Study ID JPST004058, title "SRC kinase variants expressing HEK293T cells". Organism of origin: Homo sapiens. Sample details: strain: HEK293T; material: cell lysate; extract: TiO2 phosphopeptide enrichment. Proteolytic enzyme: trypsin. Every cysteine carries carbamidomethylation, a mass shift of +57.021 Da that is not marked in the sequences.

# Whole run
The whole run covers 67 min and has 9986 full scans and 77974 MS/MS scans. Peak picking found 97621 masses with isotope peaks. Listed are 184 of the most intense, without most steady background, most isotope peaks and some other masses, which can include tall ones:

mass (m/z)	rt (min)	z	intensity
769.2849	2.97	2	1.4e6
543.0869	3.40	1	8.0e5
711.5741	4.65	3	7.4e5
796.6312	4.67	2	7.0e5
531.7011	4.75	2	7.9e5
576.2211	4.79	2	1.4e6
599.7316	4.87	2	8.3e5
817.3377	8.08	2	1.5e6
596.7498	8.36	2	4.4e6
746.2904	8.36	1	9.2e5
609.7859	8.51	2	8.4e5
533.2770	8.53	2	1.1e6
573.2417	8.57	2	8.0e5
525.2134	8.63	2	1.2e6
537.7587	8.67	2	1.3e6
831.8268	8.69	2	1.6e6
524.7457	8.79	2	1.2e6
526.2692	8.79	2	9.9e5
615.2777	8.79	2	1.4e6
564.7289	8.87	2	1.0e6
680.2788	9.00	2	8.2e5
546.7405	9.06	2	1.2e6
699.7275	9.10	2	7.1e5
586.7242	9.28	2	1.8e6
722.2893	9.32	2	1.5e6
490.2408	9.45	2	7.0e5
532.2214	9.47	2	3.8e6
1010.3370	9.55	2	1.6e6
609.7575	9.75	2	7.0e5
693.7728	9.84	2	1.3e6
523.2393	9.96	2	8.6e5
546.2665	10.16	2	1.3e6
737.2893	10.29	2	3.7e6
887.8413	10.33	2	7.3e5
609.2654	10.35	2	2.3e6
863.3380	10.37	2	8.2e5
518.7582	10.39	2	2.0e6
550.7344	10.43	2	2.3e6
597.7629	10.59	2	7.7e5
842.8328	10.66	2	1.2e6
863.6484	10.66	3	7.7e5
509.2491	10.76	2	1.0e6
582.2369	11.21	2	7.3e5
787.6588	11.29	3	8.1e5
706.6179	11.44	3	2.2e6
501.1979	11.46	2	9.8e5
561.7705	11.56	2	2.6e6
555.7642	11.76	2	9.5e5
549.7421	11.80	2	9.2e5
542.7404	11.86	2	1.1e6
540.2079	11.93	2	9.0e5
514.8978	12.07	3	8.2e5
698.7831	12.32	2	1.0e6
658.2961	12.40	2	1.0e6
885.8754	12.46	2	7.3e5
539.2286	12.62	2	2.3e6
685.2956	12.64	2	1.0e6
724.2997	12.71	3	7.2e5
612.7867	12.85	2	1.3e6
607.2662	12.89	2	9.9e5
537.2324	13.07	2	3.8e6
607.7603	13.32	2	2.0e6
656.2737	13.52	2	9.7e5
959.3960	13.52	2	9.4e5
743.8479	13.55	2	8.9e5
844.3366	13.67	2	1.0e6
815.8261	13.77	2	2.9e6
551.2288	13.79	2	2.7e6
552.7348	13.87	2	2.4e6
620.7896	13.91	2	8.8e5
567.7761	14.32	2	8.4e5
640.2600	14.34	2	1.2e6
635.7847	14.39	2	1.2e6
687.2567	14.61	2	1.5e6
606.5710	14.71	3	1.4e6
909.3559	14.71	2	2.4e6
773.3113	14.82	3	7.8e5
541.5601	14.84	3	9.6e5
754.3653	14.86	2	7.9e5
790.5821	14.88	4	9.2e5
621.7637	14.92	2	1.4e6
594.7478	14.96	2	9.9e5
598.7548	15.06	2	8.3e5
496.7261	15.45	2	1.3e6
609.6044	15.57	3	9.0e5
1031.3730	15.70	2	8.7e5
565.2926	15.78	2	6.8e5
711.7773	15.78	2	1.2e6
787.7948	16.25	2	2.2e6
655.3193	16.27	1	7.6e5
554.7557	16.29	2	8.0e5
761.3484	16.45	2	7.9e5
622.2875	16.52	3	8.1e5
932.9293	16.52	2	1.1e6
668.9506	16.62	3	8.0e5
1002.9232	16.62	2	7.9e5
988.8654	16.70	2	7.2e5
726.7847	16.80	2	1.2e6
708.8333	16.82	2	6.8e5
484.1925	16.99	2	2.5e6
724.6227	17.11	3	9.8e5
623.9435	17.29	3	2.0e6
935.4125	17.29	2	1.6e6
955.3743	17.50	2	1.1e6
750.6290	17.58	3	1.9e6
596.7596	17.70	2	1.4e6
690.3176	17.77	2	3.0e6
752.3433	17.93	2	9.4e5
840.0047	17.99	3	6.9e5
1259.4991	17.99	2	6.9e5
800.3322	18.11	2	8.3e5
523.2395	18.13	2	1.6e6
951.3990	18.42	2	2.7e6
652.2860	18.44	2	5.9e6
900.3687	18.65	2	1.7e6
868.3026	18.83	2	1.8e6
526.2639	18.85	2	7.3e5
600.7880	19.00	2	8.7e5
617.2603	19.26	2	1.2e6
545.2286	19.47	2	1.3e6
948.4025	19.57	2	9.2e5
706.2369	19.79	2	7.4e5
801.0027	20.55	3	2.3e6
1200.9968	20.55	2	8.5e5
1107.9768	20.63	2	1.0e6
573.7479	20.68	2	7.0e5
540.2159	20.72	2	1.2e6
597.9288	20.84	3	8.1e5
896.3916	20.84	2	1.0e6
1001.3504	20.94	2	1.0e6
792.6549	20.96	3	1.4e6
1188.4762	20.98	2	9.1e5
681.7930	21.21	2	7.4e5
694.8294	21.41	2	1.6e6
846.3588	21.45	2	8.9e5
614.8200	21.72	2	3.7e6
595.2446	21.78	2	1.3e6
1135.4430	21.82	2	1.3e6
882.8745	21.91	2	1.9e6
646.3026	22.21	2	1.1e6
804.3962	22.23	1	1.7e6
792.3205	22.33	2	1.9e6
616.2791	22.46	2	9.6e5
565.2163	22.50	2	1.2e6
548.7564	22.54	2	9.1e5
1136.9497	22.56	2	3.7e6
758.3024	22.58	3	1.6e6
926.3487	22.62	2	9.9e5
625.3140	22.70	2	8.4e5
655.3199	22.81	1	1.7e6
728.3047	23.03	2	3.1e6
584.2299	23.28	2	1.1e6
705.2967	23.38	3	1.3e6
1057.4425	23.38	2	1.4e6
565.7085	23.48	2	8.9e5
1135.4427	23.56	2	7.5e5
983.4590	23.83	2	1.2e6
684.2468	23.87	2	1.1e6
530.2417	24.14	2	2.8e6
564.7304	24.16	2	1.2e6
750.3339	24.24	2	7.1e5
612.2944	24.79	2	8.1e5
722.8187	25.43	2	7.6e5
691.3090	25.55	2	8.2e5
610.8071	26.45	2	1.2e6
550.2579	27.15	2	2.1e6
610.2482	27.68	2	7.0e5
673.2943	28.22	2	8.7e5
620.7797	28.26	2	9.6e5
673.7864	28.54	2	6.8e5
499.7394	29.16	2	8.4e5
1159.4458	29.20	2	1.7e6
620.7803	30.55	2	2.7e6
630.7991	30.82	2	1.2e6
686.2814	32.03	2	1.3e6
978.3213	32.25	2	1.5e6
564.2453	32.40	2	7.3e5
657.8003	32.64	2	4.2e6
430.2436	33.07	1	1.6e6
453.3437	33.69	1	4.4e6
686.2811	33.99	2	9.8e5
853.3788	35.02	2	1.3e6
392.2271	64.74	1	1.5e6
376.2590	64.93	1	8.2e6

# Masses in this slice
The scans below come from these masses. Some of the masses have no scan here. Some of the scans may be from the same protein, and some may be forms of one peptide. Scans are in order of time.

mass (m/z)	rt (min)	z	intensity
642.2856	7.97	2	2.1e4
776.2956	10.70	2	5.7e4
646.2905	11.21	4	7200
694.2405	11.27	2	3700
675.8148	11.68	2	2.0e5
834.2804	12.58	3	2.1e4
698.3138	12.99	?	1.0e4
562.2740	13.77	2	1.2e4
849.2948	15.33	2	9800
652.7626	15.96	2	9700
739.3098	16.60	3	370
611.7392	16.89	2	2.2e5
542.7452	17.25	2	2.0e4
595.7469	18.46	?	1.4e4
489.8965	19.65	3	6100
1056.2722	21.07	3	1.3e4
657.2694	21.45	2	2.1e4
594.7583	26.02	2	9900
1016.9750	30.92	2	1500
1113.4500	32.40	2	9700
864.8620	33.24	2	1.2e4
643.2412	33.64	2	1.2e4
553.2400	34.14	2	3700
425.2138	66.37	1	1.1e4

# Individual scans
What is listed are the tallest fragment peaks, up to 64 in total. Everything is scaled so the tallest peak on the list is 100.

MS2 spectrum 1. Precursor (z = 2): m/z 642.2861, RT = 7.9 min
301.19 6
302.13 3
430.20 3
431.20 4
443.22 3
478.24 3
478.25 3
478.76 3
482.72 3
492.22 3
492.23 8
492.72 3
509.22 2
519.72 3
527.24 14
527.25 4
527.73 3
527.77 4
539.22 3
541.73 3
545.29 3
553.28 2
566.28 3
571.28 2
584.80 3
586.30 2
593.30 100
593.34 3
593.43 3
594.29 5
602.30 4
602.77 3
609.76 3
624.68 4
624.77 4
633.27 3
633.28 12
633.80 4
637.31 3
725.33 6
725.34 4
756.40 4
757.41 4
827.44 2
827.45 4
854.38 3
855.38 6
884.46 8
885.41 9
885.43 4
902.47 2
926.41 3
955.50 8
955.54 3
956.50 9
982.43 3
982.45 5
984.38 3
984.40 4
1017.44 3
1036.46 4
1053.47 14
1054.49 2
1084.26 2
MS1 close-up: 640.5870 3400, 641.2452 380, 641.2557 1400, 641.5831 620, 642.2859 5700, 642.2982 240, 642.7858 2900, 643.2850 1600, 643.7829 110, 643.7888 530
Peptide: TEAGAETRS[+79.9663]PGK
Est. probability: 0.90
Not ruled out: TEAGAET[+79.9663]RSPGK [0.05]
Source protein: ATP-dependent RNA helicase DDX24 (DDX24, Q9GZR7)
Annotation for the first candidate:
  593.30 prec-H3PO4^2
  527.24 y10^2
  1053.47 y10
  633.28 prec-H2O^2
  956.50 y10-H3PO4+i
  885.41 b9-H3PO4
  884.46 y9-H3PO4
  955.50 y10-H3PO4
  725.33 y6
  301.19 y3
  982.45 b10-H3PO4
  756.40 y7-H3PO4
  1036.46 y10-NH3
  854.38 y7
  982.43 y9
  302.13 b3
  430.20 b5
  478.25 y10-H3PO4^2
  482.72 y9-H2O^2
  827.44 y8-H3PO4

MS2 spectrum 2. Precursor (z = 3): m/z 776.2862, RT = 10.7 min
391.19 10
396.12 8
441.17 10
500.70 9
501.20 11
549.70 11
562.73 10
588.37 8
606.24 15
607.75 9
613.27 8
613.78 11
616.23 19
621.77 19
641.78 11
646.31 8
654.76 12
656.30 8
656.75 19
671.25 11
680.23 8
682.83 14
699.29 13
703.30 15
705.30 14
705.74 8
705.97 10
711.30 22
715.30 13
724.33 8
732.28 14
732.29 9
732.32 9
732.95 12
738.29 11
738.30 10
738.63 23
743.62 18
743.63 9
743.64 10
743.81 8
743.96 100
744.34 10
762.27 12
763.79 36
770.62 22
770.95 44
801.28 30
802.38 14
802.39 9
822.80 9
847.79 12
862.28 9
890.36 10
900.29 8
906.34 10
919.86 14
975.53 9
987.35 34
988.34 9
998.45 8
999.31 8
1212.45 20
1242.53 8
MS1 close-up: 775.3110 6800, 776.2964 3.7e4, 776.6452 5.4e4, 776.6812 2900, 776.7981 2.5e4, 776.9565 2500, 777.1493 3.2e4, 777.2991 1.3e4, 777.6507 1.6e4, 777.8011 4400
Peptide: KGDVEGS[+79.9663]QSQDEGEGS[+79.9663]GESER
Est. probability: 0.45
Not ruled out: KGDVEGSQS[+79.9663]QDEGEGS[+79.9663]GESER [0.30]; KGDVEGS[+79.9663]QSQDEGEGSGES[+79.9663]ER [0.05]
Source protein: Structural maintenance of chromosomes protein 3 (SMC3, Q9UQE7)
Annotation for the first candidate:
  770.95 prec-NH3^3+i
  763.79 b14^2
  987.35 y9
  801.28 y7
  770.62 prec-NH3^3
  621.77 b12-H3PO4^2
  743.62 prec-H3PO4^3
  606.24 b11^2
  703.30 y7-H3PO4
  441.17 b8^2
  391.19 y3
  862.28 y15-H2O^2
  1242.53 b12-H3PO4
  680.23 y12^2
  998.45 b10-H3PO4

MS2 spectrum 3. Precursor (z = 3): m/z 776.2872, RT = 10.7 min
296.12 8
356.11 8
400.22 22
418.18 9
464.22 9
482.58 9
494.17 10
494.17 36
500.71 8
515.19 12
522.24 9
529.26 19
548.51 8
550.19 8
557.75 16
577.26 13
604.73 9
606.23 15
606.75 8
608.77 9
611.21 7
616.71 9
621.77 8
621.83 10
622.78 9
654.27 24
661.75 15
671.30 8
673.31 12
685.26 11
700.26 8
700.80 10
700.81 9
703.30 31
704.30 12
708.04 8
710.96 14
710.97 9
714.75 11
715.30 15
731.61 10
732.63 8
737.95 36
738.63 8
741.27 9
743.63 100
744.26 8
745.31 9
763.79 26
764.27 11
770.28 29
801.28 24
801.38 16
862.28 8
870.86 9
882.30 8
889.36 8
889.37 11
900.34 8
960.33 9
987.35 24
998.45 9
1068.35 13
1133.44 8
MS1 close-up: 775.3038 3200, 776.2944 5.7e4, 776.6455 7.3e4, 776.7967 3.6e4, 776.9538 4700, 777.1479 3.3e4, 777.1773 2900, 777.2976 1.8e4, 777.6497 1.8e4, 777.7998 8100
Peptide: KGDVEGSQS[+79.9663]QDEGEGS[+79.9663]GESER
Est. probability: 0.90
Not ruled out: KGDVEGSQS[+79.9663]QDEGEGSGES[+79.9663]ER [0.05]
Source protein: Structural maintenance of chromosomes protein 3 (SMC3, Q9UQE7)
Annotation for the first candidate:
  743.63 prec-H3PO4^3
  494.17 y9^2
  703.30 y7-H3PO4
  770.28 prec-H2O^3
  763.79 b14^2
  801.28 y7
  987.35 y9
  400.22 b4
  529.26 b5
  801.38 b8
  661.75 b12-H2O^2
  606.23 b11^2
  1068.35 b20-NH3^2
  577.26 y5
  673.31 b7
  714.75 y13-H3PO4^2
  960.33 b18-NH3^2
  998.45 b10-H3PO4
  889.36 y9-H3PO4
  744.26 y6
  1133.44 y11-H3PO4
  862.28 y15-H2O^2
  621.77 b12-H3PO4^2

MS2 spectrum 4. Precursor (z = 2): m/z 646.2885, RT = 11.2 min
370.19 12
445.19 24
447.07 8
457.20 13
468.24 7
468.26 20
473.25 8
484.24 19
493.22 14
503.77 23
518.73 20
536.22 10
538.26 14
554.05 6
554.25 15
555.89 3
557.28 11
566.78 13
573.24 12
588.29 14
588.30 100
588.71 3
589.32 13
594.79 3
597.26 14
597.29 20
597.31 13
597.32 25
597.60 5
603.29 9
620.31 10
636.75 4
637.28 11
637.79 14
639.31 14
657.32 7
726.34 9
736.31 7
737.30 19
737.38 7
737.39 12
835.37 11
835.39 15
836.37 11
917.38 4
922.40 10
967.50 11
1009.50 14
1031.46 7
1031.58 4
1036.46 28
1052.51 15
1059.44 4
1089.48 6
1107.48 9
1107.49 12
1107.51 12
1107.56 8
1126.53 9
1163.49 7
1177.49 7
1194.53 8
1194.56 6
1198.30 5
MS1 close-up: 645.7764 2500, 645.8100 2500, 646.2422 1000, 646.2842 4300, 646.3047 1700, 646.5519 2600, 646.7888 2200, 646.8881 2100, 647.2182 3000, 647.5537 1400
Peptide: PSANSVTS[+79.9663]PHSK
Est. probability: 0.95
Source protein: Voltage-dependent L-type calcium channel subunit beta-2 (CACNB2, Q08289)
Annotation:
  1036.46 y9
  518.73 y9^2
  468.26 y4
  597.29 prec-H3PO4^2
  554.25 y10^2
  538.26 b6-H2O
  637.79 prec-H2O^2+i
  1009.50 y10-H3PO4
  639.31 b7-H2O
  457.20 b5
  1107.49 y10
  737.39 y7-H3PO4
  573.24 b11^2
  836.37 y7+i
  637.28 prec-H2O^2
  835.37 y7
  922.40 y8
  726.34 b8-H3PO4
  1194.53 y11
  736.31 y6
  657.32 b7
  1177.49 y11-NH3
  1089.48 y10-H2O

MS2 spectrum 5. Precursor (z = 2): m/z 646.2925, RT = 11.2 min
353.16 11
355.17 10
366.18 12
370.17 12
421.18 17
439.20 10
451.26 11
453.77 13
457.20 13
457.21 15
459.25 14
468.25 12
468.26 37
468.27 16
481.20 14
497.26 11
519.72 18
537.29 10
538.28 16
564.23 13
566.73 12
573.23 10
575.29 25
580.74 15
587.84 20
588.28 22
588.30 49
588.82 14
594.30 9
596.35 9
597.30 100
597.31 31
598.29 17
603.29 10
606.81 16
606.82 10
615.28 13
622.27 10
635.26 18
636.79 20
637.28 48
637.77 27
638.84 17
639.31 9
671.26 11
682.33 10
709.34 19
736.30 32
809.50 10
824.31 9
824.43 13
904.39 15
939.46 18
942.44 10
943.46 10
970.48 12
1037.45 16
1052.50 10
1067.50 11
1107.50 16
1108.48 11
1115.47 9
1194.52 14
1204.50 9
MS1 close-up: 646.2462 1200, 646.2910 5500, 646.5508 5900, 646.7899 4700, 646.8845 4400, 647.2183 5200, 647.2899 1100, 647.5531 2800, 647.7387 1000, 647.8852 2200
Same precursor as scan 4 and at about the same time. Recurring here: that scan's b5, b11^2, y4, y6, y10 and y11.
Peptide: PSANSVTS[+79.9663]PHSK
Est. probability: 0.95
Source protein: Voltage-dependent L-type calcium channel subunit beta-2 (CACNB2, Q08289)
Annotation:
  597.30 prec-H3PO4^2
  637.28 prec-H2O^2
  468.26 y4
  736.30 y6
  637.77 prec-NH3^2
  635.26 y5
  1107.50 y10
  904.39 y8-H2O
  1194.52 y11
  457.20 b5
  564.23 b11-H2O^2
  824.43 y8-H3PO4
  370.17 b4
  439.20 b5-H2O
  537.29 y5-H3PO4
  573.23 b11^2
  639.31 b7-H2O
  824.31 b8

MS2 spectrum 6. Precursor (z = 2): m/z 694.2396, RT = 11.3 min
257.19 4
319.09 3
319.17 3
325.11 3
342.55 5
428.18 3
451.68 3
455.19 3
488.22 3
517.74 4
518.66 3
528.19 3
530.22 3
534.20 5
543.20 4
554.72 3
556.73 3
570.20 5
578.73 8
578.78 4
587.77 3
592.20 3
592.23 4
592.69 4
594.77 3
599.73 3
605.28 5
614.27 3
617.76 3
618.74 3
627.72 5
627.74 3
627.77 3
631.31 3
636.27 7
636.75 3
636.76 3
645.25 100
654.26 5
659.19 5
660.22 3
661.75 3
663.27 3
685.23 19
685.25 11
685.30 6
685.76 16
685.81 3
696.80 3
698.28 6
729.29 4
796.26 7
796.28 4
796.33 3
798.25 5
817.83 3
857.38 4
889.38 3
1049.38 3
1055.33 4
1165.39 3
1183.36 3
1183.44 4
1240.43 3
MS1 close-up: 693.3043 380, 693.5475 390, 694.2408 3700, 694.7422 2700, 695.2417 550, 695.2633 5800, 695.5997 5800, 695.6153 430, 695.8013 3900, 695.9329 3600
Peptide: GFEEEHKDS[+79.9663]DD
Est. probability: 0.99
Source protein: Splicing factor 3B subunit 2 (SF3B2, Q13435)
Annotation:
  645.25 prec-H3PO4^2
  685.23 prec-H2O^2
  578.73 b10-H3PO4^2
  796.26 y6
  698.28 y6-H3PO4
  659.19 y5
  570.20 b9^2
  627.72 b10^2
  592.23 b5
  543.20 y9-H3PO4^2
  729.29 b6
  857.38 b7
  518.66 y8-H2O^2
  1165.39 y9-H2O
  592.20 y9^2
  1183.36 y9

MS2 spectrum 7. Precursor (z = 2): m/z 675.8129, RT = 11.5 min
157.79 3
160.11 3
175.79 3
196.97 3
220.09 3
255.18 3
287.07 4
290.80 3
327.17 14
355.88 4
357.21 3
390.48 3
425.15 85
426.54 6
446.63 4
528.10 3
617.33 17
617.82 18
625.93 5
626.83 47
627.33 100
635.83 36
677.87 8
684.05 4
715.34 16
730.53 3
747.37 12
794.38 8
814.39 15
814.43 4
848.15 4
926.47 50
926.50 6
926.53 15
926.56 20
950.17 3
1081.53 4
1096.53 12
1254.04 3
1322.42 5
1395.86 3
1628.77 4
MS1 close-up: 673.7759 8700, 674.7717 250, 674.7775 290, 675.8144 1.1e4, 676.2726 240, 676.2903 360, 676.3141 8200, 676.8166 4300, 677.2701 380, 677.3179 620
Peptide: not identified

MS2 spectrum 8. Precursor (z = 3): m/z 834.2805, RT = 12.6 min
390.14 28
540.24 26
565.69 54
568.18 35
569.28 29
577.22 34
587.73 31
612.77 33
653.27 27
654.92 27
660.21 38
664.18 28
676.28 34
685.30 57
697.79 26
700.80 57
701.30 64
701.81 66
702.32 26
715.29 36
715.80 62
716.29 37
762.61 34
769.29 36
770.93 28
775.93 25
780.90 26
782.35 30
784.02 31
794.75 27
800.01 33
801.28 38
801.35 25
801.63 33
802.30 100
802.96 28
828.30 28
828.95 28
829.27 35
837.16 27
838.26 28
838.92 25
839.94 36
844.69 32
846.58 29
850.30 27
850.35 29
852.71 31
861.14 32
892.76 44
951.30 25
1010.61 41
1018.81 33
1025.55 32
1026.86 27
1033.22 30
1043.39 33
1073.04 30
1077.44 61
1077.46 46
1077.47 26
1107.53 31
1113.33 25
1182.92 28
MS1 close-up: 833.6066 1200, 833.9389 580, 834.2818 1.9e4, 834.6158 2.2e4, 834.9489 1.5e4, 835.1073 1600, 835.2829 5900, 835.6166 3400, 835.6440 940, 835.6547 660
Peptide: GFEEEHKDSDDDS[+79.9663]S[+79.9663]DDEQEK
Est. probability: 0.50
Not ruled out: GFEEEHKDS[+79.9663]DDDS[+79.9663]SDDEQEK [0.10]
Source protein: Splicing factor 3B subunit 2 (SF3B2, Q13435), if the peptide is right
Annotation for the first candidate:
  801.63 prec-H3PO4^3
  587.73 b10^2
  664.18 y10^2
  1113.33 b18^2

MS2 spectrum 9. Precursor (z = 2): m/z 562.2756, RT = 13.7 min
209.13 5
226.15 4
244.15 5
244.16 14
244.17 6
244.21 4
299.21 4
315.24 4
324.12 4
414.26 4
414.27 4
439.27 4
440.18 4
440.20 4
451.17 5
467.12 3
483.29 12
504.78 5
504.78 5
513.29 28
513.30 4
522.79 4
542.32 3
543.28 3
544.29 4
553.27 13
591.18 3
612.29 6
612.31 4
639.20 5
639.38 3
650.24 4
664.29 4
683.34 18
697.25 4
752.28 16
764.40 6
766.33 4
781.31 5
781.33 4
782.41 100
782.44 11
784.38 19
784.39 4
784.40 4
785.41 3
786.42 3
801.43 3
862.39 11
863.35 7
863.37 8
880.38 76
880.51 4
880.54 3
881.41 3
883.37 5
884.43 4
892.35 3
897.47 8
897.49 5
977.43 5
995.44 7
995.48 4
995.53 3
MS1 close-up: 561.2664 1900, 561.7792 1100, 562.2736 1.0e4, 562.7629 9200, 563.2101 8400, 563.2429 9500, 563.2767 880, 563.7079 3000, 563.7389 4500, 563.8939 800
Peptide: KLTAS[+79.9663]PSDPK
Est. probability: 0.98
Source protein: Putative Polycomb group protein ASXL2 (ASXL2, Q76L83)
Annotation:
  782.41 b8-H3PO4
  880.38 b8
  513.29 prec-H3PO4^2
  784.38 y8-H3PO4
  683.34 y7-H3PO4
  553.27 prec-H2O^2
  483.29 b5-H3PO4
  862.39 b8-H2O
  897.47 y9-H3PO4
  995.44 y9
  863.35 b8-NH3
  244.17 y2
  612.29 y6-H3PO4
  977.43 b9
  781.31 y7
  414.27 b4
  315.24 a3
  543.28 y5
  467.12 int S[+79.9663]PSD

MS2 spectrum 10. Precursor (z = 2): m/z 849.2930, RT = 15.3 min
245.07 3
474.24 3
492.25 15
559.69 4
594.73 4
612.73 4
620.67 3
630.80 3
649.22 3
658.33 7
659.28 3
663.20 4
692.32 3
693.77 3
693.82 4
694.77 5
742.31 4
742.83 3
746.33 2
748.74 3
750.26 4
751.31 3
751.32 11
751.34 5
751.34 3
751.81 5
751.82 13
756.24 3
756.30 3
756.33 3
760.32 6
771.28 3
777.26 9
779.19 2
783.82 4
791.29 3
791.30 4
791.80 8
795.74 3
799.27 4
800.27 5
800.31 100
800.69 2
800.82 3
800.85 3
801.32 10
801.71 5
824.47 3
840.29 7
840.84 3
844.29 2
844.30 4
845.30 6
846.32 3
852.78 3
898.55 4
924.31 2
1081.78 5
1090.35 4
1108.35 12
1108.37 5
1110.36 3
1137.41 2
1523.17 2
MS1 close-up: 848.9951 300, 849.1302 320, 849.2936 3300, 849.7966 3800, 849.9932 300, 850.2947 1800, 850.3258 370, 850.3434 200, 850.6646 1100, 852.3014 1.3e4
Peptide: SGS[+79.9663]YSGRS[+79.9663]PS[+79.9663]PYGR
Est. probability: 0.25
Not ruled out: SGS[+79.9663]Y[+79.9663]SGRSPS[+79.9663]PYGR [0.15]; SGSY[+79.9663]SGRS[+79.9663]PS[+79.9663]PYGR [0.10]; S[+79.9663]GSYSGRS[+79.9663]PS[+79.9663]PYGR [0.05]
Source protein: Cyclin-dependent kinase 12 (CDK12, Q9NYV4), if the peptide is right
Annotation for the first candidate:
  800.31 prec-H3PO4^2
  492.25 y4
  1108.35 b10-H3PO4
  777.26 y12^2
  840.29 prec-H2O^2
  658.33 y6-H3PO4
  844.30 b8-H3PO4
  756.30 y6
  693.77 y11^2

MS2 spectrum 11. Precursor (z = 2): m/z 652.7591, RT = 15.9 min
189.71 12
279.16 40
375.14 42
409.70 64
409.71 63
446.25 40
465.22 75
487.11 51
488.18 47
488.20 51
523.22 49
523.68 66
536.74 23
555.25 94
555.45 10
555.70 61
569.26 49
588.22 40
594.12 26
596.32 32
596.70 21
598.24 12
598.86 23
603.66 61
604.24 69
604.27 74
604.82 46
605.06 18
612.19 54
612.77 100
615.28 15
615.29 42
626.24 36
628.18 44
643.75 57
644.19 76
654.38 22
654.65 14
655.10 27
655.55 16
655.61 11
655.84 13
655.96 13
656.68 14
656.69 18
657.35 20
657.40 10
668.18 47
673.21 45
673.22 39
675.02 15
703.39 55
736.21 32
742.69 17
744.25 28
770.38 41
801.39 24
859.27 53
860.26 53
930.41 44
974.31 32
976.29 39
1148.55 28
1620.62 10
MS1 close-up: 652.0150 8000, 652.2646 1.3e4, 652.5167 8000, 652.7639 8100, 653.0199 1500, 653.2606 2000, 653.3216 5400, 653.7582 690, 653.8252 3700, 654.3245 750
Peptide: Y[+79.9663]NEWADDRR
Est. probability: 0.98
Source protein: Pre-mRNA-splicing factor ATP-dependent RNA helicase PRP16 (DHX38, Q92620)
Annotation:
  465.22 y7-H2O^2
  409.70 y6^2
  643.75 prec-H2O^2
  859.27 b6
  673.21 b4
  930.41 y7-NH3
  446.25 y3
  974.31 b7
  744.25 b5
  615.28 y5-NH3

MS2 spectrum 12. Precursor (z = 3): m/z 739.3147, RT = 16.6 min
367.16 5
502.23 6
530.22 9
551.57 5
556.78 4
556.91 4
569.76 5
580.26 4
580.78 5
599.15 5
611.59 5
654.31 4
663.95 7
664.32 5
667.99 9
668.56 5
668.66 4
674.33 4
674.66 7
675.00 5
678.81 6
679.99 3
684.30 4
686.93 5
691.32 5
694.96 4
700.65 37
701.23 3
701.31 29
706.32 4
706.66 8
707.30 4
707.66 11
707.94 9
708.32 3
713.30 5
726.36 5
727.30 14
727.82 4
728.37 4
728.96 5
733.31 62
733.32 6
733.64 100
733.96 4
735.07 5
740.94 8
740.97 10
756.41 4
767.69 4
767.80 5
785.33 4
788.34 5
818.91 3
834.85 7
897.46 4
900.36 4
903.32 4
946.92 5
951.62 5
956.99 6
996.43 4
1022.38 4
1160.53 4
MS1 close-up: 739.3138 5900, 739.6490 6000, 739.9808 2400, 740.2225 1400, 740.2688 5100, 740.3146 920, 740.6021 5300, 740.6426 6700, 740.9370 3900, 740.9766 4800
Peptide: EPSAYQSSTRSPS[+79.9663]PY[+79.9663]SRR
Est. probability: 0.10
Not ruled out: EPSAYQSSTRS[+79.9663]PS[+79.9663]PYSRR [0.10]; EPSAYQSSTRS[+79.9663]PSPY[+79.9663]SRR [0.10]; EPSAYQSSTRSPS[+79.9663]PYS[+79.9663]RR [0.05]
Source protein: Cyclin-dependent kinase 12 (CDK12, Q9NYV4), if the peptide is right
Annotation for the first candidate:
  733.64 prec-NH3^3
  733.31 prec-H2O^3
  727.30 y11^2
  530.22 b5-H2O
  706.66 prec-H3PO4^3
  834.85 y13^2
  367.16 b4-H2O
  1022.38 y7

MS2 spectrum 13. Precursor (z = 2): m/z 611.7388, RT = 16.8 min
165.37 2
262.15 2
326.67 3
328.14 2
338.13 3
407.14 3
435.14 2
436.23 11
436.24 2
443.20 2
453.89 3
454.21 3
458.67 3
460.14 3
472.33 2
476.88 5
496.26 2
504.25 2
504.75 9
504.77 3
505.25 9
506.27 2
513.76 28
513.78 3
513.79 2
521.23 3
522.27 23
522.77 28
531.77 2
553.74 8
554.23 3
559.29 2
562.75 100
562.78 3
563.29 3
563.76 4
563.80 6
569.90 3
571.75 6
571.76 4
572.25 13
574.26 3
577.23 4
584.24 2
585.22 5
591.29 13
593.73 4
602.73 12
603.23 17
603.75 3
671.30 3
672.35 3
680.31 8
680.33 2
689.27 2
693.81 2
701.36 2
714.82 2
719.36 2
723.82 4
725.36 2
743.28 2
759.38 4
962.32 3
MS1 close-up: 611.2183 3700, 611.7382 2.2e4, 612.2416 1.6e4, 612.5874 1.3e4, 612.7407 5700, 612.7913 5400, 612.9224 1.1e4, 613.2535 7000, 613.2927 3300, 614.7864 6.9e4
Peptide: [-17.0265]-QRS[+79.9663]VS[+79.9663]PYSR
Est. probability: 0.99
Source protein: Cyclin-dependent kinase 12 (CDK12, Q9NYV4)
Annotation:
  562.75 prec-H3PO4^2
  522.27 y4
  603.23 prec-NH3^2
  591.29 y5-H3PO4
  602.73 prec-H2O^2
  436.23 b4-H3PO4
  407.14 a3
  689.27 y5
  262.15 y2
  504.25 y4-H2O
  435.14 b3

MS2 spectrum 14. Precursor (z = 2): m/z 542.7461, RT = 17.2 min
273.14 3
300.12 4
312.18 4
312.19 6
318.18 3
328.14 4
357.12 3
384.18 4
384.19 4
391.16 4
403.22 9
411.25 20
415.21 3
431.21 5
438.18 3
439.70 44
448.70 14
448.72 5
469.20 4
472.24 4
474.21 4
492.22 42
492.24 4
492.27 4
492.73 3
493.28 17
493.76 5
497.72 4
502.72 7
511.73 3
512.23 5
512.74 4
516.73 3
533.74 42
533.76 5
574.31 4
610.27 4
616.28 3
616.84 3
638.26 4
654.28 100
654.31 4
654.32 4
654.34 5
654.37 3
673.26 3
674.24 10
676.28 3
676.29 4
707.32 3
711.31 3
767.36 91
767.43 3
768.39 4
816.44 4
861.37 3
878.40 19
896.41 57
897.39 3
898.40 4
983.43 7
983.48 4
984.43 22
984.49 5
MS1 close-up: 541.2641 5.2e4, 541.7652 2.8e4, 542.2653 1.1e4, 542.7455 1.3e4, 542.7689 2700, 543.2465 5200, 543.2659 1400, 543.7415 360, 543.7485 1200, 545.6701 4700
Peptide: TSEIY[+79.9663]VHR
Est. probability: 0.99
Source protein: ATP-dependent RNA helicase DDX24 (DDX24, Q9GZR7)
Annotation:
  654.28 y4
  767.36 y5
  896.41 y6
  439.70 y6-H2O^2
  492.22 y7^2
  533.74 prec-H2O^2
  411.25 y3
  878.40 y6-H2O
  448.70 y6^2
  674.24 b5
  403.22 a4
  983.43 y7
  493.76 prec-H3PO4^2
  431.21 b4
  312.18 y2
  300.12 b3-H2O
  384.18 y5^2
  357.12 int IY[+79.9663]

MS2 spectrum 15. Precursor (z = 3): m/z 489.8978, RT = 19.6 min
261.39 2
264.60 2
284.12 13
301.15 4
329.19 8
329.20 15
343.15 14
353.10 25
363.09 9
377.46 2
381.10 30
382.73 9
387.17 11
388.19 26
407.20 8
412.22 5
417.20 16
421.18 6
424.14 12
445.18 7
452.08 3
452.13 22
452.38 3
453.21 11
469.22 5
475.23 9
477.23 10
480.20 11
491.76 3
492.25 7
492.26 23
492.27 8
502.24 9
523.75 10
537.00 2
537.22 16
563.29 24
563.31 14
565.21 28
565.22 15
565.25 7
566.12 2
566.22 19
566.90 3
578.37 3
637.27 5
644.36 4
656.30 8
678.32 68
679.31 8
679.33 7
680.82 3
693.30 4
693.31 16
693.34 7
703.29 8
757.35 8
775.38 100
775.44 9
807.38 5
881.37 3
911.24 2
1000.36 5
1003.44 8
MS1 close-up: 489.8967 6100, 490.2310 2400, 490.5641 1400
Peptide: HY[+79.9663]ALKPDAYPGR
Est. probability: 0.99
Source protein: Homeobox protein Hox-C9 (HOXC9, P31274)
Annotation:
  775.38 y7
  678.32 y6
  381.10 b2
  388.19 y7^2
  353.10 a2
  563.29 y5
  492.26 y4
  452.13 b3
  693.31 b5
  537.22 a4
  329.20 y3
  565.22 b4
  424.14 a3
  480.20 b8-NH3^2
  453.21 b7^2
  387.17 b6-NH3^2
  475.23 y4-NH3
  363.09 b2-H2O
  757.35 y7-H2O

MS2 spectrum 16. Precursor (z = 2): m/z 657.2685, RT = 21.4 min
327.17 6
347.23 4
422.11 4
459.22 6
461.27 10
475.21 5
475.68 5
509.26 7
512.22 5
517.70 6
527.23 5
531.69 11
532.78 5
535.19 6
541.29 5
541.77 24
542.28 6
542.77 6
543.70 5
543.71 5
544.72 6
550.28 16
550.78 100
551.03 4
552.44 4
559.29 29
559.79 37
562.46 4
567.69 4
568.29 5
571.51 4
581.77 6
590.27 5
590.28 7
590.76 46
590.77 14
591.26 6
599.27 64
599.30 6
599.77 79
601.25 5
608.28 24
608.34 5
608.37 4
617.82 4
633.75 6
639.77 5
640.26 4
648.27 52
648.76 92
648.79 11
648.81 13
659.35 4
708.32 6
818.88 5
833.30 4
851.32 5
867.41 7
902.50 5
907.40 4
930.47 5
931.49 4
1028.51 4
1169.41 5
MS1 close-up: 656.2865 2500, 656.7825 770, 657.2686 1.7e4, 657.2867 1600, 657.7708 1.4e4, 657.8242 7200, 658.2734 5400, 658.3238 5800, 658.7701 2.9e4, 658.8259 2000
Peptide: QSS[+79.9663]S[+79.9663]RFNLSK
Est. probability: 0.60
Not ruled out: QS[+79.9663]S[+79.9663]SRFNLSK [0.15]; QS[+79.9663]SS[+79.9663]RFNLSK [0.15]
Source protein: Serine/threonine-protein phosphatase 2A 56 kDa regulatory subunit delta isoform (PPP2R5D, Q14738)
Annotation for the first candidate:
  648.76 prec-NH3^2
  648.27 prec-H2O^2
  608.28 prec-H3PO4^2
  531.69 b8-H2O^2
  461.27 y4
  608.34 y5
  347.23 y3

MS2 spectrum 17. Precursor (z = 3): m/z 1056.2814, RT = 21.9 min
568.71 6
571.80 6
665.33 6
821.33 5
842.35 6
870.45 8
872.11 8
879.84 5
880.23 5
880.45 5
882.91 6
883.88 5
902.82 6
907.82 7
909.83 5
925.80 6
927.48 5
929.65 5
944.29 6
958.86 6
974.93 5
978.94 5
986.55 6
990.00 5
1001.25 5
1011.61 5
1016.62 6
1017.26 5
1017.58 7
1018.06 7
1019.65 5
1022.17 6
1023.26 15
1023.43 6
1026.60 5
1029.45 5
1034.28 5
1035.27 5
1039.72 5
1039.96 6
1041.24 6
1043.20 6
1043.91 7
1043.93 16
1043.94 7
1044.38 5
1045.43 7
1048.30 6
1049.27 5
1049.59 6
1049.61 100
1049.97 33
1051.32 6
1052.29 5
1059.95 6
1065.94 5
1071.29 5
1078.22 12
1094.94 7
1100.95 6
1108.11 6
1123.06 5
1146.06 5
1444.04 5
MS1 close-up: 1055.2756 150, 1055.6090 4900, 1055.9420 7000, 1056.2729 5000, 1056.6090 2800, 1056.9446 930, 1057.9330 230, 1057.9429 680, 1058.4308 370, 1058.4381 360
Peptide: no confident match

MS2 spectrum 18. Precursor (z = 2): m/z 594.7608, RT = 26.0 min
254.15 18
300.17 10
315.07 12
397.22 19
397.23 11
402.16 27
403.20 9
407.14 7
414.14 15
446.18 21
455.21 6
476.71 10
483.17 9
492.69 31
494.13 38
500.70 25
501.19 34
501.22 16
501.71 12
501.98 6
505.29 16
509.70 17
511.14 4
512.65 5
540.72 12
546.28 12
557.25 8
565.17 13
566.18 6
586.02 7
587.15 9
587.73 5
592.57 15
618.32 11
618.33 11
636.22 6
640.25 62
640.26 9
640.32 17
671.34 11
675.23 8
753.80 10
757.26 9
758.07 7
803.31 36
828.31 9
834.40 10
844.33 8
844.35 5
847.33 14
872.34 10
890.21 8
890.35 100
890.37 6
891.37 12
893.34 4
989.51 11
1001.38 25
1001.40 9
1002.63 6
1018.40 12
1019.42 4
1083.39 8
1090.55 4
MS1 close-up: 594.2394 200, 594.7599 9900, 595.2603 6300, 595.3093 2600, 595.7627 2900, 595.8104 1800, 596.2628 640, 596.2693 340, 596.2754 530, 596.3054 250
Peptide: GLQSYY[+79.9663]AVAH
Est. probability: 0.99
Source protein: SWI/SNF-related matrix-associated actin-dependent regulator of chromatin subfamily A member 4 (SMARCA4, P51532)
Annotation:
  890.35 y7
  640.25 y5
  494.13 int SYY[+79.9663]
  803.31 y6
  501.19 y8-NH3^2
  402.16 y6^2
  500.70 y8-H2O^2
  1001.38 y8-NH3
  397.22 y4
  509.70 y8^2
  414.14 int Y[+79.9663]AV
  565.17 int SYY[+79.9663]A
  1018.40 y8
  315.07 int Y[+79.9663]A
  872.34 y7-H2O
  557.25 y9-H2O^2

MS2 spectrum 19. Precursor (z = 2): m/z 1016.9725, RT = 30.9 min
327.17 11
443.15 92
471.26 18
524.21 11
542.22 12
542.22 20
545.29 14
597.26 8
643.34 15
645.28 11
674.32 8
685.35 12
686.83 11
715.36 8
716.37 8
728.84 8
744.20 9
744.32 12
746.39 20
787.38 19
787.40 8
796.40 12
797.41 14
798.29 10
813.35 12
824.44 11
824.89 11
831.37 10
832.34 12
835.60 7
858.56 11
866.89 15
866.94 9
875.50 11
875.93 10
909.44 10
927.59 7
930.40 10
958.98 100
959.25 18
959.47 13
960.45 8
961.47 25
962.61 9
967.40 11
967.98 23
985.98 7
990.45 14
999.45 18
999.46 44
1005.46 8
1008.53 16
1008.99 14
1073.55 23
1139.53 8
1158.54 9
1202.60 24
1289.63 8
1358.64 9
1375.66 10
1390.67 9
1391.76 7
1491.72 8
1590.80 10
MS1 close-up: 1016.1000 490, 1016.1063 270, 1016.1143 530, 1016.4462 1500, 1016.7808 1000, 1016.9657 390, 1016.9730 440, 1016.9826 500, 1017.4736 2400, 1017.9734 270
Peptide: KENVATTDTLESTTVGTS[+79.9663]V
Est. probability: 0.60
Not ruled out: KENVATTDTLESTTVGT[+79.9663]SV [0.40]
Source protein: Lysine--tRNA ligase (KARS1, Q15046)
Annotation for the first candidate:
  443.15 y4
  1202.60 b11
  967.98 prec-H3PO4^2
  1073.55 b10
  542.22 y5
  787.38 b15-NH3^2
  471.26 b4
  643.34 b6
  545.29 y6-H3PO4
  813.35 y8-H2O
  744.32 y7
  686.83 b13-H2O^2
  524.21 y5-H2O
  909.44 b18-H3PO4^2
  1590.80 b15
  1390.67 b13
  1289.63 b12
  960.45 b9
  1491.72 b14

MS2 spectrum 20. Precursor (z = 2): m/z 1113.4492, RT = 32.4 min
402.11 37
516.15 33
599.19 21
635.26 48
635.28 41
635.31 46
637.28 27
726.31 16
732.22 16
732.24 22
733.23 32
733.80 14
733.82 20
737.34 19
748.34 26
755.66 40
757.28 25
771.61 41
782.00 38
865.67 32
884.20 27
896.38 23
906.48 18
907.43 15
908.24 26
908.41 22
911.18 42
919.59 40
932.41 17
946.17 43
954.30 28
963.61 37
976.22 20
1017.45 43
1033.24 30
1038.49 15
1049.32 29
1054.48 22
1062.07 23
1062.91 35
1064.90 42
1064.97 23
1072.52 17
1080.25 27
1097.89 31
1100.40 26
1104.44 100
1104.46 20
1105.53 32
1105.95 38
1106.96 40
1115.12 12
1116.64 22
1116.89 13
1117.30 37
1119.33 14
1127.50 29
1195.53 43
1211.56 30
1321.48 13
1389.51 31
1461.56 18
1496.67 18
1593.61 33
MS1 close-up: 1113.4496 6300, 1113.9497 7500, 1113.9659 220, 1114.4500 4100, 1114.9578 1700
Peptide: TY[+79.9663]GNTDGPETGFSAIDTDER
Est. probability: 0.85
Source protein: Cyclin-dependent kinase 12 (CDK12, Q9NYV4)
Annotation:
  1104.44 prec-H2O^2
  635.26 y5
  402.11 b3
  1062.91 y19^2
  516.15 b4
  1389.51 b13-H2O
  1211.56 y11
  748.34 y6
  599.19 b5-H2O
  932.41 y18-H2O^2
  732.22 b6

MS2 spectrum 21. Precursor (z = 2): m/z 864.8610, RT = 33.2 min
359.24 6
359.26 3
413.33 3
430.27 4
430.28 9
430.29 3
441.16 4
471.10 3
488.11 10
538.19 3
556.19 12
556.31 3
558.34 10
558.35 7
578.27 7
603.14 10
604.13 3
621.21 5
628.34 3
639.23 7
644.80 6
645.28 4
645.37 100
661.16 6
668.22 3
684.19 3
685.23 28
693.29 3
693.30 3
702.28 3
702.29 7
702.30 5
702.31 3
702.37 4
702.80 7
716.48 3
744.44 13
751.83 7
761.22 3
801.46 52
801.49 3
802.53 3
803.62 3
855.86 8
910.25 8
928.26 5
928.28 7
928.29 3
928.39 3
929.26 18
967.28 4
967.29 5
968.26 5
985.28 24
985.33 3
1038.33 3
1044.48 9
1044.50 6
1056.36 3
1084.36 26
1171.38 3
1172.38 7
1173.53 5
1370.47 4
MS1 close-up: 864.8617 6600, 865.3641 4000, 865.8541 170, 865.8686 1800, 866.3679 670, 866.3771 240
Peptide: [-17.0265]-QDVDDEY[+79.9663]GVSQALAR
Est. probability: 0.99
Source protein: SWI/SNF-related matrix-associated actin-dependent regulator of chromatin subfamily A member 4 (SMARCA4, P51532)
Annotation:
  645.37 y6
  801.46 y8
  685.23 b6
  1084.36 b9
  985.28 b8
  744.44 y7
  556.19 b5
  558.34 y5
  488.11 int DEY[+79.9663]
  430.28 y4
  855.86 prec-H2O^2
  910.25 b7-H2O
  578.27 y10-H2O^2
  751.83 y13^2
  702.29 y12^2
  1044.50 y9
  359.24 y3
  928.26 b7
  1173.53 y10
  968.26 b8-NH3
  967.28 b8-H2O
  441.16 b4
  1370.47 b12
  1056.36 a9
  628.34 y6-NH3
  1171.38 b10
  538.19 b5-H2O
  693.29 y12-H2O^2

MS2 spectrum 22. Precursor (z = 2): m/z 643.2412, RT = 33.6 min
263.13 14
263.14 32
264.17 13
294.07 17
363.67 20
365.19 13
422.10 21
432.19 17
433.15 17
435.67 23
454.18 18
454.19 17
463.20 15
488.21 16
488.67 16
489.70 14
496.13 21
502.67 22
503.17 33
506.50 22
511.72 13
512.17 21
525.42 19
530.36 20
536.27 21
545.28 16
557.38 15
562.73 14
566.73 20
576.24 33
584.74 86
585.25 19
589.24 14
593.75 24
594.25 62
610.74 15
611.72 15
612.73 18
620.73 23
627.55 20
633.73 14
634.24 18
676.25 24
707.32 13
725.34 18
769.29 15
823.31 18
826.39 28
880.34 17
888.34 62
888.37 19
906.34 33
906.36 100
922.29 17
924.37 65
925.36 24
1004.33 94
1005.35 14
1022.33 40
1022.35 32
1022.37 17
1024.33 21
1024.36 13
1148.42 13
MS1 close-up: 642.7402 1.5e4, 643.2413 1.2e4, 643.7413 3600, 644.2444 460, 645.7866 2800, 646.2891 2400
Peptide: unknown

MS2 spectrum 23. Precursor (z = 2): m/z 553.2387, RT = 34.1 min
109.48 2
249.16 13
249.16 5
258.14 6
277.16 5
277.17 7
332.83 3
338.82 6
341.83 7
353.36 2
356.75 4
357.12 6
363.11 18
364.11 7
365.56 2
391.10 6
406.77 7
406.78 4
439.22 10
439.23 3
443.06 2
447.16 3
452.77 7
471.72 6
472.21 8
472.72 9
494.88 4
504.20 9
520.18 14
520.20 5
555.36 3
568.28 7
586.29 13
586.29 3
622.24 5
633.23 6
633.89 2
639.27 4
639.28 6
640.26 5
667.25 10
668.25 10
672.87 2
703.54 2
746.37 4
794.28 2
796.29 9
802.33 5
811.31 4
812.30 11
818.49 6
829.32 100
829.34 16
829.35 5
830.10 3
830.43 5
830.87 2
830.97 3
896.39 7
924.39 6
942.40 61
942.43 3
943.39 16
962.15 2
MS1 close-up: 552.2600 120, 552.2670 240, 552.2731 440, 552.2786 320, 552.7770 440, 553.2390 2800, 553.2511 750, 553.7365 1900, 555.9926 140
Peptide: YIY[+79.9663]FYEK
Est. probability: 0.98
Source protein: Vacuolar protein sorting-associated protein 35 (VPS35, Q96QK1)
Annotation:
  829.32 y5
  942.40 y6
  520.18 b3
  586.29 y4
  812.30 b5-H2O
  439.22 y3
  667.25 b4
  568.28 y4-H2O
  357.12 int IY[+79.9663]
  924.39 y6-H2O
  277.16 b2
  249.16 a2
  811.31 y5-H2O

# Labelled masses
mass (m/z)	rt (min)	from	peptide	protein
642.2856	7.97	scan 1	TEAGAETRS[+79.9663]PGK (site uncertain)	DDX24
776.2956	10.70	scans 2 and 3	KGDVEGSQS[+79.9663]QDEGEGS[+79.9663]GESER (site uncertain)	SMC3
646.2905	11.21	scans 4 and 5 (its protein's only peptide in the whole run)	PSANSVTS[+79.9663]PHSK	CACNB2 (rests on one peptide)
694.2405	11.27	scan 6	GFEEEHKDS[+79.9663]DD	SF3B2
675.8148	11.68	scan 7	not assigned	-
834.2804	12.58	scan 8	GFEEEHKDSDDDS[+79.9663]S[+79.9663]DDEQEK (only a guess)	SF3B2, if the peptide is right
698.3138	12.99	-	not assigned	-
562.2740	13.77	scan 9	KLTAS[+79.9663]PSDPK	ASXL2
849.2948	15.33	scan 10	SGS[+79.9663]YSGRS[+79.9663]PS[+79.9663]PYGR (only a guess)	CDK12, if the peptide is right
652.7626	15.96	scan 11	Y[+79.9663]NEWADDRR	DHX38
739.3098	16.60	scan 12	EPSAYQSSTRSPS[+79.9663]PY[+79.9663]SRR (only a guess)	CDK12, if the peptide is right
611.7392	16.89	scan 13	[-17.0265]-QRS[+79.9663]VS[+79.9663]PYSR	CDK12
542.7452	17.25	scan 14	TSEIY[+79.9663]VHR	DDX24
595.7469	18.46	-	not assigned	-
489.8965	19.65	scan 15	HY[+79.9663]ALKPDAYPGR	HOXC9
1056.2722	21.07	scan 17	not assigned	-
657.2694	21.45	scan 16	QSS[+79.9663]S[+79.9663]RFNLSK (site uncertain)	PPP2R5D
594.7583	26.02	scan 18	GLQSYY[+79.9663]AVAH	SMARCA4
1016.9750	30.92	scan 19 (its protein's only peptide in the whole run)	KENVATTDTLESTTVGTS[+79.9663]V (site uncertain)	KARS1 (rests on one peptide)
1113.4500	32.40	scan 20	TY[+79.9663]GNTDGPETGFSAIDTDER	CDK12
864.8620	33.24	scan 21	[-17.0265]-QDVDDEY[+79.9663]GVSQALAR	SMARCA4
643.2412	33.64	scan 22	not assigned	-
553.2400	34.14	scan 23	YIY[+79.9663]FYEK	VPS35
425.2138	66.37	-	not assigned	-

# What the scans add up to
- Scans 1 and 14: 2 peptides of ATP-dependent RNA helicase DDX24 (DDX24, Q9GZR7). These scans cover residues 279-290 and 667-674 of its 859 residues.
- Scans 13 and 20: 2 peptides of Cyclin-dependent kinase 12 (CDK12, Q9NYV4). These scans cover residues 299-307 and 1337-1356 of its 1490 residues. Scans 10 and 12 may belong here too.
- Scans 18 and 21: 2 peptides of SWI/SNF-related matrix-associated actin-dependent regulator of chromatin subfamily A member 4 (SMARCA4, P51532). These scans cover residues 712-736 of its 1647 residues.